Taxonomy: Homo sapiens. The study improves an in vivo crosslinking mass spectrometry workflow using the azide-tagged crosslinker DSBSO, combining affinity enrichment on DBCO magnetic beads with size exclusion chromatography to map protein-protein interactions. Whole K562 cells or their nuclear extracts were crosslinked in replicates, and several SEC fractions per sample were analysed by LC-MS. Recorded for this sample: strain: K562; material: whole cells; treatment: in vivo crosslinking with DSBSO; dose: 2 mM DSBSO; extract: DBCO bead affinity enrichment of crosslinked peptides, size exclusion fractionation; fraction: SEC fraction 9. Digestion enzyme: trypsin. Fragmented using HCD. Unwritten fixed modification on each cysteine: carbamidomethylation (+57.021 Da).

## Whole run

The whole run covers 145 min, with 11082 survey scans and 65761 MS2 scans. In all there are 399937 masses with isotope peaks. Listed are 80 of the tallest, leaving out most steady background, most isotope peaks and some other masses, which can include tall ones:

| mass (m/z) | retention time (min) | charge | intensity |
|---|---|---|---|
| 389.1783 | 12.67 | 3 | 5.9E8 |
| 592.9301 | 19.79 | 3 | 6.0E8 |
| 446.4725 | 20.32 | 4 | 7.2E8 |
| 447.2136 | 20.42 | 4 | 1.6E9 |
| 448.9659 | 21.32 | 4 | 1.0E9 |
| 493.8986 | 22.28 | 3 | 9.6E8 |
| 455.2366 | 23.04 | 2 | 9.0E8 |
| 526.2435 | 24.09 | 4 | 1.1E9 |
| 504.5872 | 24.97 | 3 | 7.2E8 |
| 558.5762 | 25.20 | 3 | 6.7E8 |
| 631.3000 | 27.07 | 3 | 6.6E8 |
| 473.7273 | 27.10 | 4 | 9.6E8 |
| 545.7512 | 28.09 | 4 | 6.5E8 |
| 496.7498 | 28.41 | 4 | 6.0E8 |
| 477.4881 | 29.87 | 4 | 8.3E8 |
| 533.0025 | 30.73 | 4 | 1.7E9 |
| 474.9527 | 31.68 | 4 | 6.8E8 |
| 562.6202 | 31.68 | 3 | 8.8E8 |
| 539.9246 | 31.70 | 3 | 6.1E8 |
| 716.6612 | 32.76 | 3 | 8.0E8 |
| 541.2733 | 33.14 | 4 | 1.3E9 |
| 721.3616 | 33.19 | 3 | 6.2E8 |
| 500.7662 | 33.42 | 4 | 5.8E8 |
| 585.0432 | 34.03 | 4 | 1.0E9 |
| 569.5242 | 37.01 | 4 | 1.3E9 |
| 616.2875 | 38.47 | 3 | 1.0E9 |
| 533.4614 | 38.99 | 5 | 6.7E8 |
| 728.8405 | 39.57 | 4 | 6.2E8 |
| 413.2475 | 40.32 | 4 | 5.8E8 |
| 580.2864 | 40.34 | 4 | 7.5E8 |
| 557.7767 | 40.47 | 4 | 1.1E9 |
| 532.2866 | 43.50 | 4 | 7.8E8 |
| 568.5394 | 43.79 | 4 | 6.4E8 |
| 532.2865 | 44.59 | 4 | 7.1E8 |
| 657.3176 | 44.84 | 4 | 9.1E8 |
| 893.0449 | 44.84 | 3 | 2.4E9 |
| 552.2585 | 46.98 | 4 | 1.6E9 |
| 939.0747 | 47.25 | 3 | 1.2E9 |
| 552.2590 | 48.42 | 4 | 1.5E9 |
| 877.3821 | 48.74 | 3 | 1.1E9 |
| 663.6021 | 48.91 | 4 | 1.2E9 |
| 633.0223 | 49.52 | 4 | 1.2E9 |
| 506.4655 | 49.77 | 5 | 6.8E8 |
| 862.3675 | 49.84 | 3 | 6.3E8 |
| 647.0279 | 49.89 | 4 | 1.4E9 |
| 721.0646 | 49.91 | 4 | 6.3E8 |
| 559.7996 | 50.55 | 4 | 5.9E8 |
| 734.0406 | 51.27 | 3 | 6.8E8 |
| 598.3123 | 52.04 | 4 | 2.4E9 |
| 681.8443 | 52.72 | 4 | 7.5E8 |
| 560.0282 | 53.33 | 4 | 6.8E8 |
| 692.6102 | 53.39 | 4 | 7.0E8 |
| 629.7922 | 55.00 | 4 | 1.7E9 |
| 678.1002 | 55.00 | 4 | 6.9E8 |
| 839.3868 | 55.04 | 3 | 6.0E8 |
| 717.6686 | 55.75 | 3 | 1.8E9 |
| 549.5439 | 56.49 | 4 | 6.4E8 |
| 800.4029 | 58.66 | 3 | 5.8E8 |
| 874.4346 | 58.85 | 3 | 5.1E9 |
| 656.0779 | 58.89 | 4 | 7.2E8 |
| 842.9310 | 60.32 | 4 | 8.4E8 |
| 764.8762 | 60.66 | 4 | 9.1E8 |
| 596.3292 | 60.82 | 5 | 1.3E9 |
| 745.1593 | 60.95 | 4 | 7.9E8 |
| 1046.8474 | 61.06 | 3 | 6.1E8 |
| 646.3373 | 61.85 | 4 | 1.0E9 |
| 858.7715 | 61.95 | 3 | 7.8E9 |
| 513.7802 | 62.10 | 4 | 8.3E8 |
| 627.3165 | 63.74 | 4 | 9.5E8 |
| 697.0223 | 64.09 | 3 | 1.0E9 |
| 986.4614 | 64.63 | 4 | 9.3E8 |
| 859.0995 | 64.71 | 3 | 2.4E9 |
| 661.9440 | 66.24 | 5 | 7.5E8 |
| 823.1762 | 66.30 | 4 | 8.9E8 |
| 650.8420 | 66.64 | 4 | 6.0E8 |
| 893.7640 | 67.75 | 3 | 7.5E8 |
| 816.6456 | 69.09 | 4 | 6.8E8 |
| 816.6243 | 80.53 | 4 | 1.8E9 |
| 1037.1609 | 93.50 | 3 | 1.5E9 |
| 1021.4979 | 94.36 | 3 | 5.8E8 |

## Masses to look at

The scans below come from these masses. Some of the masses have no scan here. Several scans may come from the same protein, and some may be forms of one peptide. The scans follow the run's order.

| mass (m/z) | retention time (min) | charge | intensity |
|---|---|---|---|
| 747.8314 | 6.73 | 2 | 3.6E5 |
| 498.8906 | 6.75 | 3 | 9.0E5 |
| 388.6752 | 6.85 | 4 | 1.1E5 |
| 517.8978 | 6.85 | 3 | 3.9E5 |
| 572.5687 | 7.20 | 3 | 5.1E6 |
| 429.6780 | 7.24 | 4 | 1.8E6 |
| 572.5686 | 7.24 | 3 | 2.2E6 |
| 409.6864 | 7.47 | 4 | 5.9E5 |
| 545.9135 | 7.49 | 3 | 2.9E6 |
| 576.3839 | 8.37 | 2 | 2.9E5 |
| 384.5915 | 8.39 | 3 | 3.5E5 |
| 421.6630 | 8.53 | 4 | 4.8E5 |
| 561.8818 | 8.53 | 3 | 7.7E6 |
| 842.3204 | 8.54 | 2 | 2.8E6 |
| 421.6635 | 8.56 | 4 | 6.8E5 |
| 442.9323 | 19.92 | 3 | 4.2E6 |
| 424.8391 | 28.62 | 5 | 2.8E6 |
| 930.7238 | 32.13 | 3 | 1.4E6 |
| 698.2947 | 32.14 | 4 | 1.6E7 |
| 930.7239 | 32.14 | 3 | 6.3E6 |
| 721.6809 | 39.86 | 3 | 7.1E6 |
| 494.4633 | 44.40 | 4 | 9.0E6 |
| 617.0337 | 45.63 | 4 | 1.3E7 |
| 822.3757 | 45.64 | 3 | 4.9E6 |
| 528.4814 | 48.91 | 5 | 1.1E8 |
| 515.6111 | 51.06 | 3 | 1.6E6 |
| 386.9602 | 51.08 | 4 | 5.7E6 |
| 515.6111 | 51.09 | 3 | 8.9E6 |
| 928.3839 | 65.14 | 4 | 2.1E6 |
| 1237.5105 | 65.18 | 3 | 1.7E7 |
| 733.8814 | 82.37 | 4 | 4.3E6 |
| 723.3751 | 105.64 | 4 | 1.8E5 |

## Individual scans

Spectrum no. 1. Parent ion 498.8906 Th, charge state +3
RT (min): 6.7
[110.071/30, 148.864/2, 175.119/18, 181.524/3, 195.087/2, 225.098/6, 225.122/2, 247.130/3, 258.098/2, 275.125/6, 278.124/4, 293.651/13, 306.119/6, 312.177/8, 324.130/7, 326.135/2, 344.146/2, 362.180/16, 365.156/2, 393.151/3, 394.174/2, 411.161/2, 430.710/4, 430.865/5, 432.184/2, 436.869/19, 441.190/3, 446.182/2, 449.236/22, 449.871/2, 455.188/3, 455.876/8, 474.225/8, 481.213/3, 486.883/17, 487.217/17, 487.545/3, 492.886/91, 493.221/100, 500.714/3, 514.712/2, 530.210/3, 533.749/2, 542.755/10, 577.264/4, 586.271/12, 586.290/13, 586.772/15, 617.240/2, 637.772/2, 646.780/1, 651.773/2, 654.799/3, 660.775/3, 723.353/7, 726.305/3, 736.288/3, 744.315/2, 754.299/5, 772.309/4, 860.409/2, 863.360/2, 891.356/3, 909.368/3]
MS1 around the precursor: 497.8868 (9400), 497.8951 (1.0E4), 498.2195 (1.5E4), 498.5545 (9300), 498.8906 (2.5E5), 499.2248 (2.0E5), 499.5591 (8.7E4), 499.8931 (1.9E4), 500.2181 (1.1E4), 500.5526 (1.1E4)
Explained peaks: 175.119 (y1+), 312.177 (y2+), 449.236 (y3+), 225.122 (y3++), 586.290 (y4+), 293.651 (y4++), 723.353 (y5+), 362.180 (y5++), 860.409 (y6+), 430.710 (y6++), 474.225 (y7++), 542.755 (y8++), 586.271 (y9++), 654.799 (y10++), 436.869 (y10+++), 455.876 (y11+++), 324.130 (b3+), 411.161 (b4+), 772.309 (b7+), 909.368 (b8+), 455.188 (b8++), 660.775 (b11++), 533.749 (y8-H2O++), 577.264 (y9-H2O++), 306.119 (b3-H2O+), 393.151 (b4-H2O+), 530.210 (b5-H2O+), 617.240 (b6-H2O+), 754.299 (b7-H2O+), 891.356 (b8-H2O+), 446.182 (b8-H2O++), 514.712 (b9-H2O++), 651.773 (b11-H2O++), 744.315 (a7+), 492.886 (precursor-H2O+++), 195.087 (GH internal), 225.098 (HS internal), 247.130 (HH-CO internal), 275.125 (HH internal), 110.071 (imm H), 493.221 (precursor-H2O+++ 13C), 586.772 (y9++ 13C)
Peptide: EGHSHSHHHHHR [high, 99%]

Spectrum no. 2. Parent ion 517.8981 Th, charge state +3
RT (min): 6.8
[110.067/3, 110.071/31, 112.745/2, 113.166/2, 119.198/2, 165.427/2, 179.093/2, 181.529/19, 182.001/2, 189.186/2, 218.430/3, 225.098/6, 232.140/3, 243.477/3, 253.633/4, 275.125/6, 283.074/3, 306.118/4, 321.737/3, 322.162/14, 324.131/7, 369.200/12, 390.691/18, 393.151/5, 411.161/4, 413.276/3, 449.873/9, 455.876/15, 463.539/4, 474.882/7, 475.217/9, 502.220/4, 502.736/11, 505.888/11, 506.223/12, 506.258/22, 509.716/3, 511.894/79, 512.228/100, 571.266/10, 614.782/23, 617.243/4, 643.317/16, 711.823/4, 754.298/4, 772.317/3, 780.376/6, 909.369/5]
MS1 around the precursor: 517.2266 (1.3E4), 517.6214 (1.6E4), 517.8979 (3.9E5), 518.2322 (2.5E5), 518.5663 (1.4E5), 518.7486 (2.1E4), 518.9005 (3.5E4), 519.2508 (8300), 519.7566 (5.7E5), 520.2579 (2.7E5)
Against scan 1, this peptide measures about 57.02 Da heavier. Recurring here: that scan's b3+, b4+, b7+ and b8+. Shifted by that mass, divided by the ion's charge: scan 1's y1+ to 232.140 (y2+ here), y2+ to 369.200 (y3+ here), y3+ to 506.258 (y4+ here), y3++ to 253.633 (y4++ here), y4+ to 643.317 (y5+ here).
Explained peaks: 232.140 (y2+), 369.200 (y3+), 506.258 (y4+), 253.633 (y4++), 643.317 (y5+), 322.162 (y5++), 780.376 (y6+), 390.691 (y6++), 502.736 (y8++), 571.266 (y9++), 614.782 (y10++), 455.876 (y11+++), 711.823 (y12++), 474.882 (y12+++), 324.131 (b3+), 411.161 (b4+), 772.317 (b7+), 909.369 (b8+), 306.118 (b3-H2O+), 393.151 (b4-H2O+), 617.243 (b6-H2O+), 754.298 (b7-H2O+), 511.894 (precursor-H2O+++), 225.098 (HS internal), 275.125 (HH internal), 110.071 (imm H), 475.217 (y12+++ 13C), 512.228 (precursor-H2O+++ 13C)
Peptide: EGHSHSHHHHHRG [high, 99%]

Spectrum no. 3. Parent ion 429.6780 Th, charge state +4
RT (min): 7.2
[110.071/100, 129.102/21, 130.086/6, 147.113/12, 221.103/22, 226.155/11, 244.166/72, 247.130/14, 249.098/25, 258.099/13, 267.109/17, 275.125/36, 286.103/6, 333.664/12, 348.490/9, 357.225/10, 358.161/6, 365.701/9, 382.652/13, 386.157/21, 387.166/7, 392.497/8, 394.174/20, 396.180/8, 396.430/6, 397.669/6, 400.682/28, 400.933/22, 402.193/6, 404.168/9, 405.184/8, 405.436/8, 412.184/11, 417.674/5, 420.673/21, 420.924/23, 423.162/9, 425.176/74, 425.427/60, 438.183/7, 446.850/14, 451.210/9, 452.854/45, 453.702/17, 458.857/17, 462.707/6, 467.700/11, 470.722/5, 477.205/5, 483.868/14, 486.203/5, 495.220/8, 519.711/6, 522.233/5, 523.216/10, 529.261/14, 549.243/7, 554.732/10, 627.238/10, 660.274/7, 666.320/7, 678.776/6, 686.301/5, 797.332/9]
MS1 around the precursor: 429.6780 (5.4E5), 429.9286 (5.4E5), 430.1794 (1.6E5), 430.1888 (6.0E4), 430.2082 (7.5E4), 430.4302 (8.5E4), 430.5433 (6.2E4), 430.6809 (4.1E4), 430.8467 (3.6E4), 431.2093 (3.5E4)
Explained peaks: 147.113 (y1+), 244.166 (y2+), 627.238 (y5+), 382.652 (y6++), 519.711 (y8++), 392.497 (y9+++), 438.183 (y10+++), 483.868 (y11+++), 267.109 (b2+), 404.168 (b3+), 129.102 (y1-H2O+), 130.086 (y1-NH3+), 226.155 (y2-H2O+), 529.261 (y5-H3PO4+), 666.320 (y6-H3PO4+), 333.664 (y6-H3PO4++), 402.193 (y7-H3PO4++), 470.722 (y8-H3PO4++), 249.098 (b2-H2O+), 386.157 (b3-H2O+), 523.216 (b4-H2O+), 660.274 (b5-H2O+), 797.332 (b6-H2O+), 467.700 (b7-H2O++), 405.184 (precursor-H3PO4++++), 425.176 (precursor-H2O++++), 425.427 (precursor-NH3++++), 247.130 (HH-CO internal), 275.125 (HH internal), 412.184 (HHH internal), 549.243 (HHHH internal), 110.071 (imm H), 405.436 (precursor-H3PO4++++ 13C)
Peptide: EHHHHHHHSES[+79.9663]PK [fairly high, 90%]; or EHHHHHHHS[+79.9663]ESPK [very low, 5%]
Too few site-determining ions to place the modification firmly.

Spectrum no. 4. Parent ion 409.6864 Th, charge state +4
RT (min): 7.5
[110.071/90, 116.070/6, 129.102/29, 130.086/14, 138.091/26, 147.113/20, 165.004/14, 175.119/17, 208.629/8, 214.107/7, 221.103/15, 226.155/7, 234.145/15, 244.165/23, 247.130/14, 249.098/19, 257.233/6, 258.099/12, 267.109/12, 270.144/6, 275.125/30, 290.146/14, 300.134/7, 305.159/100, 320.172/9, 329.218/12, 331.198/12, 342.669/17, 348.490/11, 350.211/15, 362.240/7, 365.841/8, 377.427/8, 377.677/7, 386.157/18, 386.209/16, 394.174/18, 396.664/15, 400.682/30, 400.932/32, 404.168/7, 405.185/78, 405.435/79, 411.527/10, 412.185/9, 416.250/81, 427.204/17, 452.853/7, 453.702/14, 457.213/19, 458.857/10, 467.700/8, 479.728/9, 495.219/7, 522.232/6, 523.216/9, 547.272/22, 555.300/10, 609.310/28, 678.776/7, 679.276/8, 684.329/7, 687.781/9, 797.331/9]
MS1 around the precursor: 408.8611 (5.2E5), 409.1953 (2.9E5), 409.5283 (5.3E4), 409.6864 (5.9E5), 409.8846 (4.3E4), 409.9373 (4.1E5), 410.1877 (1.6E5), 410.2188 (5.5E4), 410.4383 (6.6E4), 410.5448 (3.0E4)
Against scan 3, the neutral mass is about 79.97 Da lighter. The peaks in common include scan 3's b2+, b3+, y1+ and y2+. Moved by the same mass, divided by the ion's charge: that scan's y5+ to 547.272, y6++ to 342.669, y8++ to 479.728, y9+++ to 365.841, y10+++ to 411.527.
Explained peaks: 147.113 (y1+), 244.165 (y2+), 331.198 (y3+), 547.272 (y5+), 684.329 (y6+), 342.669 (y6++), 479.728 (y8++), 365.841 (y9+++), 411.527 (y10+++), 457.213 (y11+++), 377.427 (y12++++), 267.109 (b2+), 404.168 (b3+), 129.102 (y1-H2O+), 130.086 (y1-NH3+), 226.155 (y2-H2O+), 249.098 (b2-H2O+), 386.157 (b3-H2O+), 523.216 (b4-H2O+), 797.331 (b6-H2O+), 467.700 (b7-H2O++), 687.781 (b11-H2O++), 405.185 (precursor-H2O++++), 247.130 (HH-CO internal), 275.125 (HH internal), 412.185 (HHH internal), 110.071 (imm H), 377.677 (y12++++ 13C), 405.435 (precursor-H2O++++ 13C)
Peptide: EHHHHHHHSESPK [high, 99%]

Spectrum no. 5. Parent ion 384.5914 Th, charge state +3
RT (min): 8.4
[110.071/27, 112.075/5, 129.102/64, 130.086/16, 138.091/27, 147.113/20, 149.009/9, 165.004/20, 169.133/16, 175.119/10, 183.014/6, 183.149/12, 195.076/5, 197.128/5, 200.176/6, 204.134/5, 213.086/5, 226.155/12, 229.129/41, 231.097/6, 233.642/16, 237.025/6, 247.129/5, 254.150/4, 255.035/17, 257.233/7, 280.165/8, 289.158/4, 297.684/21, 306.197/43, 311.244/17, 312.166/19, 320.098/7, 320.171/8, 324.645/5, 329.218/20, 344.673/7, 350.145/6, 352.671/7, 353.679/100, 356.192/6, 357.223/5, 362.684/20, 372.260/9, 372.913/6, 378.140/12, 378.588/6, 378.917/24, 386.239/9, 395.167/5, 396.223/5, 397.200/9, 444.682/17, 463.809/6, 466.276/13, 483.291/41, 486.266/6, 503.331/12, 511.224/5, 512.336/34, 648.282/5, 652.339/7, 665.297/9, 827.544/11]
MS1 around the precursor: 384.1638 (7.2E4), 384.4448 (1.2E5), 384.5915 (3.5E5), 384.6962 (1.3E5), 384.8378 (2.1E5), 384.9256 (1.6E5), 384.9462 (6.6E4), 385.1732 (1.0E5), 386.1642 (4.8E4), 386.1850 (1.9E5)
Explained peaks: 147.113 (y1+), 372.260 (y3+), 827.544 (y8+), 463.809 (y9++), 512.336 (y10++), 226.155 (b2+), 503.331 (b10++), 129.102 (y1-H2O+), 130.086 (y1-NH3+), 254.150 (b6-NH3++), 378.588 (precursor-H2O+++), 378.917 (precursor-NH3+++)
Peptide: KPVGAAKKPKK [high, 99%]

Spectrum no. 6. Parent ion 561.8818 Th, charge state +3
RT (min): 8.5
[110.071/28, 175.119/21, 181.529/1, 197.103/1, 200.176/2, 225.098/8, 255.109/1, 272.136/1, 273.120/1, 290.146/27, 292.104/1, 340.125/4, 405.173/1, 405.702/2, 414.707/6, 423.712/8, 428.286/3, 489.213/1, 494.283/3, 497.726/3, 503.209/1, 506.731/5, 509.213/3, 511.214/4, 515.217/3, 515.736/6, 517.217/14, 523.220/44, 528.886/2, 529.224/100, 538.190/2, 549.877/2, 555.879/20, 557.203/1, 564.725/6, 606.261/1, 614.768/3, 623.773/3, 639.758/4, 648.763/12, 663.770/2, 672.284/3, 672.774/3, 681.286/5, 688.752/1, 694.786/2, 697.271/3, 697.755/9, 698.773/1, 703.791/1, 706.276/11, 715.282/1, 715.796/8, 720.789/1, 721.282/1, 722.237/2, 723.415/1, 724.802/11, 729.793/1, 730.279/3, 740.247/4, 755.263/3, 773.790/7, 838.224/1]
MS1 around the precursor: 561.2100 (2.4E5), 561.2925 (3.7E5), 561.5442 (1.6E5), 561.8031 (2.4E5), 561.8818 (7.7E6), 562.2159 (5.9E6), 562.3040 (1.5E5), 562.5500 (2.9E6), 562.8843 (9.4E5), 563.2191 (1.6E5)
Explained peaks: 175.119 (y1+), 290.146 (y2+), 405.173 (y3+), 423.712 (y6++), 564.725 (y8++), 730.279 (y11++), 773.790 (y12++), 225.098 (b2+), 340.125 (b3+), 838.224 (b7+), 697.755 (b11++), 755.263 (b12++), 272.136 (y2-H2O+), 273.120 (y2-NH3+), 414.707 (y6-H2O++), 515.736 (y8-H3PO4++), 623.773 (y10-H3PO4++), 681.286 (y11-H3PO4++), 724.802 (y12-H3PO4++), 538.190 (b5-H2O+), 740.247 (b7-H3PO4+), 648.763 (b11-H3PO4++), 688.752 (b11-H2O++), 706.276 (b12-H3PO4++), 197.103 (a2+), 529.224 (precursor-H3PO4+++), 555.879 (precursor-H2O+++), 110.071 (imm H)
Peptide: HSDTDS[+79.9663]DRREDDR [high, 98%]

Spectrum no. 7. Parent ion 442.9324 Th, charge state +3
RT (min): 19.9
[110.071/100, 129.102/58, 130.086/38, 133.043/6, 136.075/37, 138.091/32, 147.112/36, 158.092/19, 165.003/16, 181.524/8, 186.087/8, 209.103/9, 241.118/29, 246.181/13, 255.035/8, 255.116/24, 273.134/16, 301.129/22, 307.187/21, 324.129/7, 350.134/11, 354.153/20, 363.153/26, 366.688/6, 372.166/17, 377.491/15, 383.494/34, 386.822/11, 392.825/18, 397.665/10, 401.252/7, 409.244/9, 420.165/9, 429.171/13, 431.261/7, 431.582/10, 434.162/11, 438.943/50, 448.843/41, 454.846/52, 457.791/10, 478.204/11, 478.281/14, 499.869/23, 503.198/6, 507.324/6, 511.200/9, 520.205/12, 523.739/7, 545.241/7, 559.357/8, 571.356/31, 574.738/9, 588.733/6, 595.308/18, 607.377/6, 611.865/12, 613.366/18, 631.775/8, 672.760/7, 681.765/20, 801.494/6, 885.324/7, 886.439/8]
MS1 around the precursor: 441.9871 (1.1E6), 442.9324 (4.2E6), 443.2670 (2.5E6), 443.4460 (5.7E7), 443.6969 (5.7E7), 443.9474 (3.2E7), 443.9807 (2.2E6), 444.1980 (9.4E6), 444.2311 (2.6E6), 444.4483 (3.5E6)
Explained peaks: 147.112 (y1+), 559.357 (y5+), 801.494 (y8+), 401.252 (y8++), 457.791 (y9++), 507.324 (y10++), 571.356 (y12++), 186.087 (b2+), 129.102 (y1-H2O+), 130.086 (y1-NH3+), 158.092 (a2+)
Peptide: NAGAVIGKGGKNIK [fairly high, 90%]

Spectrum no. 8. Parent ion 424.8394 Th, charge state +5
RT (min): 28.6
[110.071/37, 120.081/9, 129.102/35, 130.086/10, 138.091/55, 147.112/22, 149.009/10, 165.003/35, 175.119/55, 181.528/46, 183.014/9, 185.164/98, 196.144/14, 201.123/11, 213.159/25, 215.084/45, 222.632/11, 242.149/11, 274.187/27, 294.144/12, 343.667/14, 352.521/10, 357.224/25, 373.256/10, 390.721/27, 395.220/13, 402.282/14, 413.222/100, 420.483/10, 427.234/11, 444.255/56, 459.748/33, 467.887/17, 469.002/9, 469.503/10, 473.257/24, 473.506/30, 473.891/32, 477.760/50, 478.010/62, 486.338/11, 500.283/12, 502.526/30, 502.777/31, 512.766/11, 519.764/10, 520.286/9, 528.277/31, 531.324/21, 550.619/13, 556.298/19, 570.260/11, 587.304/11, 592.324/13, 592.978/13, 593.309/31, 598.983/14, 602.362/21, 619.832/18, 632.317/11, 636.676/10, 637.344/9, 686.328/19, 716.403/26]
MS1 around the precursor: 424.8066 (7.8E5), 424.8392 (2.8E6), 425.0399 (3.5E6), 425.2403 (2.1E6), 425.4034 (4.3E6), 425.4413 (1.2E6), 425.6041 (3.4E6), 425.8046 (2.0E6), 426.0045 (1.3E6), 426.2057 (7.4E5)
Explained peaks: 147.112 (y1+), 402.282 (y3+), 531.324 (y4+), 602.362 (y5+), 716.403 (y6+), 427.234 (y7++), 512.766 (y9++), 619.832 (y11++), 556.298 (y14+++), 598.983 (y15+++), 636.676 (y16+++), 213.159 (b2+), 129.102 (y1-H2O+), 130.086 (y1-NH3+), 185.164 (a2+), 110.071 (imm H)
Peptide: IVLQKYHTINGHNAEVRK [high, 99%]

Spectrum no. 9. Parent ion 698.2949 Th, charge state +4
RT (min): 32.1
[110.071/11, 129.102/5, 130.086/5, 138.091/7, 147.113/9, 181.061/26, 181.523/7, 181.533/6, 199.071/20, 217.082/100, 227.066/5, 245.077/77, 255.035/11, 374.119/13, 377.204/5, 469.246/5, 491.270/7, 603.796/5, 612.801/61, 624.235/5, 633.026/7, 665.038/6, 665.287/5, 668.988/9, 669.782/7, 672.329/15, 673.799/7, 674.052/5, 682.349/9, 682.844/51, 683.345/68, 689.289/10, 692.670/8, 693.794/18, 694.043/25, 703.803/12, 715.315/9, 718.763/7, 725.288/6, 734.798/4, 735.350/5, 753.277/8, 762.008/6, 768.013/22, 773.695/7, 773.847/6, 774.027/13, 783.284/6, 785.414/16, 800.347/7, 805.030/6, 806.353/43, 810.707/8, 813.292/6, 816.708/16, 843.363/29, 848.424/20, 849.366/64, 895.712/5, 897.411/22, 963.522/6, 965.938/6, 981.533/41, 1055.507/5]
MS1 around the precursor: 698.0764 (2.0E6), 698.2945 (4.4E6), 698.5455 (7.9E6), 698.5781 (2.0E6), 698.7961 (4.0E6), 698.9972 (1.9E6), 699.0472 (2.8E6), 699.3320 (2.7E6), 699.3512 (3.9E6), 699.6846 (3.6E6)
Explained peaks: 147.113 (y1+), 377.204 (y3+), 672.329 (y6+), 785.414 (y7+), 981.533 (y9+), 491.270 (y9++), 897.411 (y15++), 965.938 (y16++), 768.013 (y20+++), 806.353 (y21+++), 849.366 (y22+++), 245.077 (b2+), 374.119 (b3+), 129.102 (y1-H2O+), 130.086 (y1-NH3+), 963.522 (y9-H2O+), 848.424 (y15-H3PO4++), 227.066 (b2-H2O+), 217.082 (a2+), 673.799 (precursor-H3PO4++++), 693.794 (precursor-H2O++++), 694.043 (precursor-NH3++++), 813.292 (PYRNS[+79.9663]D internal), 110.071 (imm H), 674.052 (precursor-H3PO4++++ 13C)
Peptide: DEEDGENAHPYRNS[+79.9663]DPVIGTHTEK [fairly high, 85%]; or other [very low, 15%]

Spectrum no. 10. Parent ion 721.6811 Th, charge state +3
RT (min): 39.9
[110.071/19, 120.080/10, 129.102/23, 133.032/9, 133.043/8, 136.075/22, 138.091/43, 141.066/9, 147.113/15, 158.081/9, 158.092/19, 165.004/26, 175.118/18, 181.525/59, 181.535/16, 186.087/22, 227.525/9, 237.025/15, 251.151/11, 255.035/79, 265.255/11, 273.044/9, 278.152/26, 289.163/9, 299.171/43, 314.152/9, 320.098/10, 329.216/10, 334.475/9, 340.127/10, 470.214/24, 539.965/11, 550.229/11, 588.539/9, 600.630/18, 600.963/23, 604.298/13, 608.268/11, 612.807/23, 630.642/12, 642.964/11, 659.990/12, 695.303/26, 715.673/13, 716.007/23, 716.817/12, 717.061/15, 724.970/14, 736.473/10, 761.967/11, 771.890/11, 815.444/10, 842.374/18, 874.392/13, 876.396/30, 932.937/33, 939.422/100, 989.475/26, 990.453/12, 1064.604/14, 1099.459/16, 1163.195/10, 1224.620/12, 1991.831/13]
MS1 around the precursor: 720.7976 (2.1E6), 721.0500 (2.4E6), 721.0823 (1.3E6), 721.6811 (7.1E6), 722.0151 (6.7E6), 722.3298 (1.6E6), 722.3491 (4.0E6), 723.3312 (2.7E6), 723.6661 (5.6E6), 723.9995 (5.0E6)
Explained peaks: 147.113 (y1+), 278.152 (y2+), 608.268 (y5+), 695.303 (y6+), 842.374 (y7+), 939.422 (y8+), 470.214 (y8++), 1099.459 (y9+), 550.229 (y9++), 876.396 (y15++), 932.937 (y16++), 989.475 (y17++), 659.990 (y17+++), 186.087 (b2+), 299.171 (b3+), 1224.620 (b11+), 612.807 (b11++), 129.102 (y1-H2O+), 604.298 (b11-NH3++), 158.092 (a2+), 715.673 (precursor-H2O+++), 716.007 (precursor-NH3+++), 251.151 (IH internal), 110.071 (imm H), 120.080 (imm F), 133.043 (imm C(cam))
Peptide: NALIHKSSVNCPFSSQDMK [high, 99%]

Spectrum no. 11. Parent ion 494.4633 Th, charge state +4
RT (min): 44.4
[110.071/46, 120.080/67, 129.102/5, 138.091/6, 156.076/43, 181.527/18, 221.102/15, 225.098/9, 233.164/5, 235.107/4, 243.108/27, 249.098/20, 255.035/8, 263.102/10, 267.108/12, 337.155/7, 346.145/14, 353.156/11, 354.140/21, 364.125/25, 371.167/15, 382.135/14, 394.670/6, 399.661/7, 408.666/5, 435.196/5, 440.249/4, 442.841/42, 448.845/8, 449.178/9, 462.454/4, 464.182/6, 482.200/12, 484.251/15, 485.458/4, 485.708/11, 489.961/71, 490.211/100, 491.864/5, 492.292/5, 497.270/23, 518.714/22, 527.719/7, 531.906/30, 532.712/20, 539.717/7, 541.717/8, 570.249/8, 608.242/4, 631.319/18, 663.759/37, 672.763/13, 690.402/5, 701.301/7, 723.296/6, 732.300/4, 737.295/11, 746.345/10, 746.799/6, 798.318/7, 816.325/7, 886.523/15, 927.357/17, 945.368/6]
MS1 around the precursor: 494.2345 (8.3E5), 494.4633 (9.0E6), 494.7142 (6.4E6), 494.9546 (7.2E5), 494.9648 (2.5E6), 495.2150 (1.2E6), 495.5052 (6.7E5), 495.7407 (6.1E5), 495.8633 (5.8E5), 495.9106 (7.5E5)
Explained peaks: 156.076 (y1+), 243.108 (y2+), 371.167 (y3+), 484.251 (y4+), 631.319 (y5+), 746.345 (y6+), 531.906 (y12+++), 570.249 (y13+++), 267.108 (b2+), 382.135 (b3+), 701.301 (b5+), 816.325 (b6+), 408.666 (b6++), 945.368 (b7+), 541.717 (b8++), 672.763 (b10++), 448.845 (b10+++), 225.098 (y2-H2O+), 353.156 (y3-H2O+), 249.098 (b2-H2O+), 364.125 (b3-H2O+), 798.318 (b6-H2O+), 399.661 (b6-H2O++), 927.357 (b7-H2O+), 464.182 (b7-H2O++), 532.712 (b8-H2O++), 663.759 (b10-H2O++), 737.295 (b11-H2O++), 354.140 (a3+), 489.961 (precursor-H2O++++), 490.211 (precursor-NH3++++), 235.107 (FD-CO internal), 263.102 (FD internal), 435.196 (DYR internal), 110.071 (imm H), 120.080 (imm F), 449.178 (b10+++ 13C)
Peptide: EHDYRDEHFDFIQSH [high, 99%]

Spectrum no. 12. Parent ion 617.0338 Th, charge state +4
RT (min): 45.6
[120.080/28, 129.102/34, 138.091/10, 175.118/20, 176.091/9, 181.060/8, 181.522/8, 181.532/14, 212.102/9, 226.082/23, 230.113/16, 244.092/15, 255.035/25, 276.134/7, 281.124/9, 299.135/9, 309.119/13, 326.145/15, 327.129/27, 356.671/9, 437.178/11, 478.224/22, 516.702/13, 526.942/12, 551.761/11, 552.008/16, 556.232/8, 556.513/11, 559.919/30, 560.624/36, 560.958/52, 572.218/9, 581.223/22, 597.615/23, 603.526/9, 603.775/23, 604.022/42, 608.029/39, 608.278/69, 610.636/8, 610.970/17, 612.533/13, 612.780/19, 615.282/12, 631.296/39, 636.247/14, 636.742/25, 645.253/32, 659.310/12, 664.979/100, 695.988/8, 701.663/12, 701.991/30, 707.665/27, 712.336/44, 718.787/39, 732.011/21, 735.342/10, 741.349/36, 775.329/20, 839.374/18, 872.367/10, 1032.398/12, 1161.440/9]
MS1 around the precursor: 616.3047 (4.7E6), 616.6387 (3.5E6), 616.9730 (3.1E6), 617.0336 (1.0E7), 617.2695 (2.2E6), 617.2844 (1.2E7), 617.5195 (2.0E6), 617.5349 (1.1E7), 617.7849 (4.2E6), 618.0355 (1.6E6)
Explained peaks: 175.118 (y1+), 478.224 (y4+), 615.282 (y5+), 712.336 (y6+), 356.671 (y6++), 872.367 (y7+), 1032.398 (y8+), 516.702 (y8++), 1161.440 (y9+), 581.223 (y9++), 645.253 (y10++), 718.787 (y11++), 775.329 (y12++), 839.374 (y13++), 559.919 (y13+++), 597.615 (y14+++), 631.296 (y15+++), 664.979 (y16+++), 707.665 (y17+++), 741.349 (y18+++), 244.092 (b2+), 572.218 (y9-H2O++), 636.247 (y10-H2O++), 636.742 (y10-NH3++), 226.082 (b2-H2O+), 327.129 (b3-H2O+), 556.232 (b5-H2O+), 612.533 (precursor-H2O++++), 612.780 (precursor-NH3++++), 212.102 (TQ-H2O internal), 230.113 (TQ internal), 276.134 (FQ internal), 326.145 (HST internal), 120.080 (imm F)
Peptide: ENTQTTIKLFQECCPHSTDR [high, 99%]

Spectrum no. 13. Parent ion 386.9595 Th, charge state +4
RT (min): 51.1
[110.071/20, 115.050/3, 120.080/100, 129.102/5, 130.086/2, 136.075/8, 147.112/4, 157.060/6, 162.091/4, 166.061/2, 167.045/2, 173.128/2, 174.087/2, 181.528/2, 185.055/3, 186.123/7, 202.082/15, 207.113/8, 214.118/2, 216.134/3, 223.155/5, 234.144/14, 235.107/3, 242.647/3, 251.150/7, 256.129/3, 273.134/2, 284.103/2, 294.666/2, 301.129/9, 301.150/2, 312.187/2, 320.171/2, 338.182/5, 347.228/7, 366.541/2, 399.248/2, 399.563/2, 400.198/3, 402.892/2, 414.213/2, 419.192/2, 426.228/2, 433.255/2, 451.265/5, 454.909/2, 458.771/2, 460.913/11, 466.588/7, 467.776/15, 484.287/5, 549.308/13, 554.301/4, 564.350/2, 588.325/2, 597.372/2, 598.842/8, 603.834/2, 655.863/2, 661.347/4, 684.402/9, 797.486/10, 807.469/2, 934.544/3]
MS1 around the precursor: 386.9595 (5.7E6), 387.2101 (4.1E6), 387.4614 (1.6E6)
Explained peaks: 147.112 (y1+), 234.144 (y2+), 347.228 (y3+), 484.287 (y4+), 242.647 (y4++), 597.372 (y5+), 684.402 (y6+), 797.486 (y7+), 399.248 (y7++), 934.544 (y8+), 467.776 (y8++), 312.187 (y8+++), 549.308 (y9++), 366.541 (y9+++), 598.842 (y10++), 399.563 (y10+++), 655.863 (y11++), 466.588 (y12+++), 235.107 (b2+), 129.102 (y1-H2O+), 130.086 (y1-NH3+), 216.134 (y2-H2O+), 458.771 (y8-H2O++), 207.113 (a2+), 174.087 (SN-CO internal), 186.123 (NV-CO internal), 202.082 (SN internal), 214.118 (NV internal), 223.155 (HL-CO internal), 251.150 (HL internal), 273.134 (YH-CO internal), 301.129 (YH internal), 301.150 (SNV internal), 320.171 (HLS-H2O internal), 338.182 (HLS internal), 400.198 (VYH internal), 414.213 (YHL internal), 451.265 (HLSI internal), 110.071 (imm H), 120.080 (imm F), 136.075 (imm Y)
Peptide: FSNVYHLSIHISK [high, 99%]

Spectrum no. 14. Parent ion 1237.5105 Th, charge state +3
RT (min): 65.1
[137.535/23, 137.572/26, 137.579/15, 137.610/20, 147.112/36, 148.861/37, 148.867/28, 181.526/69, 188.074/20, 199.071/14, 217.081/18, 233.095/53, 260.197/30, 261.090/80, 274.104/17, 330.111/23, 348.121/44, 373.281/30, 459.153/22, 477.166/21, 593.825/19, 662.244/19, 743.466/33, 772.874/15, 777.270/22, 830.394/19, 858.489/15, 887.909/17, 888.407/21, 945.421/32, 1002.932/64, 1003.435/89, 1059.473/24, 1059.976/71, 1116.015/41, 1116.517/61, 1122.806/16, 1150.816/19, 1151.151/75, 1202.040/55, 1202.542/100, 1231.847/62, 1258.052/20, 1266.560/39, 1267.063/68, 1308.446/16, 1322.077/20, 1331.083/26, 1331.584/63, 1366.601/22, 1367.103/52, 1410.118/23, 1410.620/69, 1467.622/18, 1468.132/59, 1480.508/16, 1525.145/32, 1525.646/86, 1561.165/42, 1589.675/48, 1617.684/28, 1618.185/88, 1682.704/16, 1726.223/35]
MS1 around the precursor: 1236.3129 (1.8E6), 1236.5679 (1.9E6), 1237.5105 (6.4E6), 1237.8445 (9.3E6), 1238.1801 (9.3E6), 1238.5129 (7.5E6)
Explained peaks: 147.112 (y1+), 260.197 (y2+), 373.281 (y3+), 743.466 (y6+), 858.489 (y7+), 593.825 (y10++), 772.874 (y13++), 830.394 (y14++), 887.909 (y15++), 945.421 (y16++), 1002.932 (y17++), 1059.473 (y18++), 1116.015 (y19++), 1202.040 (y21++), 1266.560 (y22++), 1331.083 (y23++), 1366.601 (y24++), 1410.118 (y25++), 1467.622 (y26++), 1525.145 (y27++), 1617.684 (y30++), 1150.816 (y32+++), 261.090 (b2+), 348.121 (b3+), 477.166 (b4+), 662.244 (b7+), 777.270 (b8+), 1308.446 (b13+), 1480.508 (b15+), 1258.052 (y22-NH3++), 1322.077 (y23-H2O++), 330.111 (b3-H2O+), 459.153 (b4-H2O+), 233.095 (a2+), 199.071 (ES-H2O internal), 217.081 (ES internal), 274.104 (SEG internal), 888.407 (y15++ 13C), 1003.435 (y17++ 13C), 1116.517 (y19++ 13C), 1202.542 (y21++ 13C), 1267.063 (y22++ 13C), 1331.584 (y23++ 13C), 1367.103 (y24++ 13C), 1410.620 (y25++ 13C), 1468.132 (y26++ 13C), 1525.646 (y27++ 13C), 1618.185 (y30++ 13C)
Peptide: MESEGGADDSAEEGDLLDDDDNEDRGDDQLELIK [high, 99%]

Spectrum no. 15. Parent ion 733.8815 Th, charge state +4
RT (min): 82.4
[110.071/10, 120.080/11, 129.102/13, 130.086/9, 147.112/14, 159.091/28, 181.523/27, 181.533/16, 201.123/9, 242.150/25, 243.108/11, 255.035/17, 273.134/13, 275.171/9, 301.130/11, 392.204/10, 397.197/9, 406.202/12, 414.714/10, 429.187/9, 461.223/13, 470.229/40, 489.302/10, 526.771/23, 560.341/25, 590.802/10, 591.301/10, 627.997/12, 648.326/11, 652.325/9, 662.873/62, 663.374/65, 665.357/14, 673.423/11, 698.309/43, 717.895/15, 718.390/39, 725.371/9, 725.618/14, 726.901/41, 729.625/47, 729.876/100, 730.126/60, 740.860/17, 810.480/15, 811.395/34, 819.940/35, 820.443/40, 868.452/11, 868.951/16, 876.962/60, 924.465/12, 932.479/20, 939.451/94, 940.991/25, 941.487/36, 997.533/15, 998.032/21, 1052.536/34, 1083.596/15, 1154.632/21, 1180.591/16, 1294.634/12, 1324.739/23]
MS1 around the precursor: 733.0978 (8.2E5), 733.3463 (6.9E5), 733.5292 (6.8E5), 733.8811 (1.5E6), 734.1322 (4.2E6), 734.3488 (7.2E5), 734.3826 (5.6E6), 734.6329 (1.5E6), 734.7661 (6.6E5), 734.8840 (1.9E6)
Explained peaks: 147.112 (y1+), 275.171 (y2+), 489.302 (y4+), 560.341 (y5+), 673.423 (y6+), 810.480 (y7+), 1083.596 (y9+), 1154.632 (y10+), 1324.739 (y12+), 662.873 (y12++), 726.901 (y13++), 819.940 (y14++), 876.962 (y15++), 940.991 (y16++), 997.533 (y17++), 665.357 (y17+++), 698.309 (b7+), 811.395 (b8+), 406.202 (b8++), 939.451 (b9+), 470.229 (b9++), 1052.536 (b10+), 526.771 (b10++), 1180.591 (b11+), 590.802 (b11++), 1294.634 (b12+), 740.860 (b13++), 129.102 (y1-H2O+), 130.086 (y1-NH3+), 717.895 (y13-H2O++), 718.390 (y13-NH3++), 868.452 (y15-NH3++), 932.479 (y16-NH3++), 397.197 (b8-H2O++), 461.223 (b9-H2O++), 729.625 (precursor-NH3++++), 201.123 (SL internal), 242.150 (LQ internal), 243.108 (QN internal), 273.134 (NW-CO internal), 301.130 (NW internal), 429.187 (QNW internal), 110.071 (imm H), 159.091 (imm W), 591.301 (b11++ 13C), 663.374 (y12++ 13C), 729.876 (precursor-NH3++++ 13C), 730.126 (precursor-NH3++++ 13C2), 820.443 (y14++ 13C), 868.951 (y15-NH3++ 13C), 941.487 (y16++ 13C), 998.032 (y17++ 13C)
Peptide: GTSHSLDLQLQNWQGLACLHIATLQK [high, 99%]

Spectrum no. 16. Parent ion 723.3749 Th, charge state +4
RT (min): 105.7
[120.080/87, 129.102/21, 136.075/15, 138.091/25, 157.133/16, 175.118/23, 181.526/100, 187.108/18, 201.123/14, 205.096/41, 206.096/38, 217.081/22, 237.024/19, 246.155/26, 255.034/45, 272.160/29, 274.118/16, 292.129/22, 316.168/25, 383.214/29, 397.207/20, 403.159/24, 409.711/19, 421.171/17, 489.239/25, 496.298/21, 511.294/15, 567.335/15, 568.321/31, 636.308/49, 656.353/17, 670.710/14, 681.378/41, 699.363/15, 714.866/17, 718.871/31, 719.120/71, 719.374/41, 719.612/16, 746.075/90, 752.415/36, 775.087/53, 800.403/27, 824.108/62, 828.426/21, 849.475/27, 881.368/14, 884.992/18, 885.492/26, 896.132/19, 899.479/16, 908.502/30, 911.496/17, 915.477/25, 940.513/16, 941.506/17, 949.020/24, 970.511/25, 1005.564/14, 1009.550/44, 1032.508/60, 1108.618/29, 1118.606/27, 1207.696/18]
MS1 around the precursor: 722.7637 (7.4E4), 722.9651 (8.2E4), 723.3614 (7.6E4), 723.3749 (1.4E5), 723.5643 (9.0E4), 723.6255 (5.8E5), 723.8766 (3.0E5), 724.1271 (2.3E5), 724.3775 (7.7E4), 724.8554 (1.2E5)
Explained peaks: 175.118 (y1+), 383.214 (y3+), 496.298 (y4+), 567.335 (y5+), 681.378 (y6+), 752.415 (y7+), 908.502 (y9+), 1009.550 (y10+), 1108.618 (y11+), 1207.696 (y12+), 849.475 (y16++), 884.992 (y17++), 949.020 (y18++), 1005.564 (y19++), 670.710 (y19+++), 1118.606 (y21++), 746.075 (y21+++), 775.087 (y22+++), 824.108 (y23+++), 896.132 (y25+++), 205.096 (b2+), 292.129 (b3+), 421.171 (b4+), 881.368 (b8+), 940.513 (y18-NH3++), 274.118 (b3-H2O+), 403.159 (b4-H2O+), 718.871 (precursor-H2O++++), 719.120 (precursor-NH3++++), 201.123 (VT internal), 217.081 (SE internal), 120.080 (imm F), 719.374 (precursor-NH3++++ 13C), 885.492 (y17++ 13C)
Peptide: FGSEFSPELQASFQKVVTGVANALAHR [high, 99%]

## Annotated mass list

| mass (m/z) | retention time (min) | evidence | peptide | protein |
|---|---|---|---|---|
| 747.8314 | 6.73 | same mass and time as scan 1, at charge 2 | EGHSHSHHHHHR | PBXIP1 |
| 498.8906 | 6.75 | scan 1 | EGHSHSHHHHHR | PBXIP1 |
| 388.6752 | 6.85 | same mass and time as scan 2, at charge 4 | EGHSHSHHHHHRG | PBXIP1 |
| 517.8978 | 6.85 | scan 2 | EGHSHSHHHHHRG | PBXIP1 |
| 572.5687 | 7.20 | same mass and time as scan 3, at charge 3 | EHHHHHHHSES[+79.9663]PK (site uncertain) | MECP2 |
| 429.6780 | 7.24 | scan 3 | EHHHHHHHSES[+79.9663]PK (site uncertain) | MECP2 |
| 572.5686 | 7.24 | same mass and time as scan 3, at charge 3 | EHHHHHHHSES[+79.9663]PK (site uncertain) | MECP2 |
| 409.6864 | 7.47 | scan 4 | EHHHHHHHSESPK | MECP2 |
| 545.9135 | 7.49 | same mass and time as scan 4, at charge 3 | EHHHHHHHSESPK | MECP2 |
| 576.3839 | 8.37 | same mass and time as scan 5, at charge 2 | KPVGAAKKPKK | H1-2 |
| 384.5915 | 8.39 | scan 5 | KPVGAAKKPKK | H1-2 |
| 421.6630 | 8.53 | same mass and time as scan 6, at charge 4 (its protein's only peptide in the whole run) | HSDTDS[+79.9663]DRREDDR | SEC62 (rests on one peptide) |
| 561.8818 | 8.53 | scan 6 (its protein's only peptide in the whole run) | HSDTDS[+79.9663]DRREDDR | SEC62 (rests on one peptide) |
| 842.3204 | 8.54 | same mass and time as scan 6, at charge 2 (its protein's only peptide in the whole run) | HSDTDS[+79.9663]DRREDDR | SEC62 (rests on one peptide) |
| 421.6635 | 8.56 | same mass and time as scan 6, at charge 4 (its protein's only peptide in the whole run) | HSDTDS[+79.9663]DRREDDR | SEC62 (rests on one peptide) |
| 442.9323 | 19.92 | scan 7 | NAGAVIGKGGKNIK | HNRNPK |
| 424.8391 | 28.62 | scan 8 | IVLQKYHTINGHNAEVRK | HNRNPA2B1 |
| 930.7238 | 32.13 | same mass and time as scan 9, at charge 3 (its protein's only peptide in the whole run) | DEEDGENAHPYRNS[+79.9663]DPVIGTHTEK | SAMSN1 (rests on one peptide) |
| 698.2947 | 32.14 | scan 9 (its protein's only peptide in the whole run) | DEEDGENAHPYRNS[+79.9663]DPVIGTHTEK | SAMSN1 (rests on one peptide) |
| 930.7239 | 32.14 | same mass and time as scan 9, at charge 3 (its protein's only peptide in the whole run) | DEEDGENAHPYRNS[+79.9663]DPVIGTHTEK | SAMSN1 (rests on one peptide) |
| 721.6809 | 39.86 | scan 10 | NALIHKSSVNCPFSSQDMK | DHX9 |
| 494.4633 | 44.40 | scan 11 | EHDYRDEHFDFIQSH | DYNC1LI1 |
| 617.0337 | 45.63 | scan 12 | ENTQTTIKLFQECCPHSTDR | HNRNPK |
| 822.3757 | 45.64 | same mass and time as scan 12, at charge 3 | ENTQTTIKLFQECCPHSTDR | HNRNPK |
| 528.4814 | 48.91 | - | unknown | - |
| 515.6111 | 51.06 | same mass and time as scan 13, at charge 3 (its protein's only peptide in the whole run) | FSNVYHLSIHISK | PITHD1 (rests on one peptide) |
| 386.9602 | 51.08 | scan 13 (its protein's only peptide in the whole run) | FSNVYHLSIHISK | PITHD1 (rests on one peptide) |
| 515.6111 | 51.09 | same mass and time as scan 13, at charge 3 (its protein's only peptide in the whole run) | FSNVYHLSIHISK | PITHD1 (rests on one peptide) |
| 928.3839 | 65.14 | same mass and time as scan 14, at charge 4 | MESEGGADDSAEEGDLLDDDDNEDRGDDQLELIK | HNRNPC |
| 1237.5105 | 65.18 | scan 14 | MESEGGADDSAEEGDLLDDDDNEDRGDDQLELIK | HNRNPC |
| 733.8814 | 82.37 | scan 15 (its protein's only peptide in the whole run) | GTSHSLDLQLQNWQGLACLHIATLQK | NFKBIE (rests on one peptide) |
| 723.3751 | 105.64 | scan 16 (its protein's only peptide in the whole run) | FGSEFSPELQASFQKVVTGVANALAHR | Hemoglobin fetal subunit beta (P02081) of Bos taurus (or a close relative), a contaminant (rests on one peptide) |

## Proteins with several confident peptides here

- Scans 1 and 2: 2 peptides of Pre-B-cell leukemia transcription factor-interacting protein 1 (PBXIP1, Q96AQ6). These scans cover residues 719-731 of its 731 residues.
- Scans 7 and 12: 2 peptides of Heterogeneous nuclear ribonucleoprotein K (HNRNPK, P61978). These scans cover residues 53-66 and 172-191 of its 463 residues.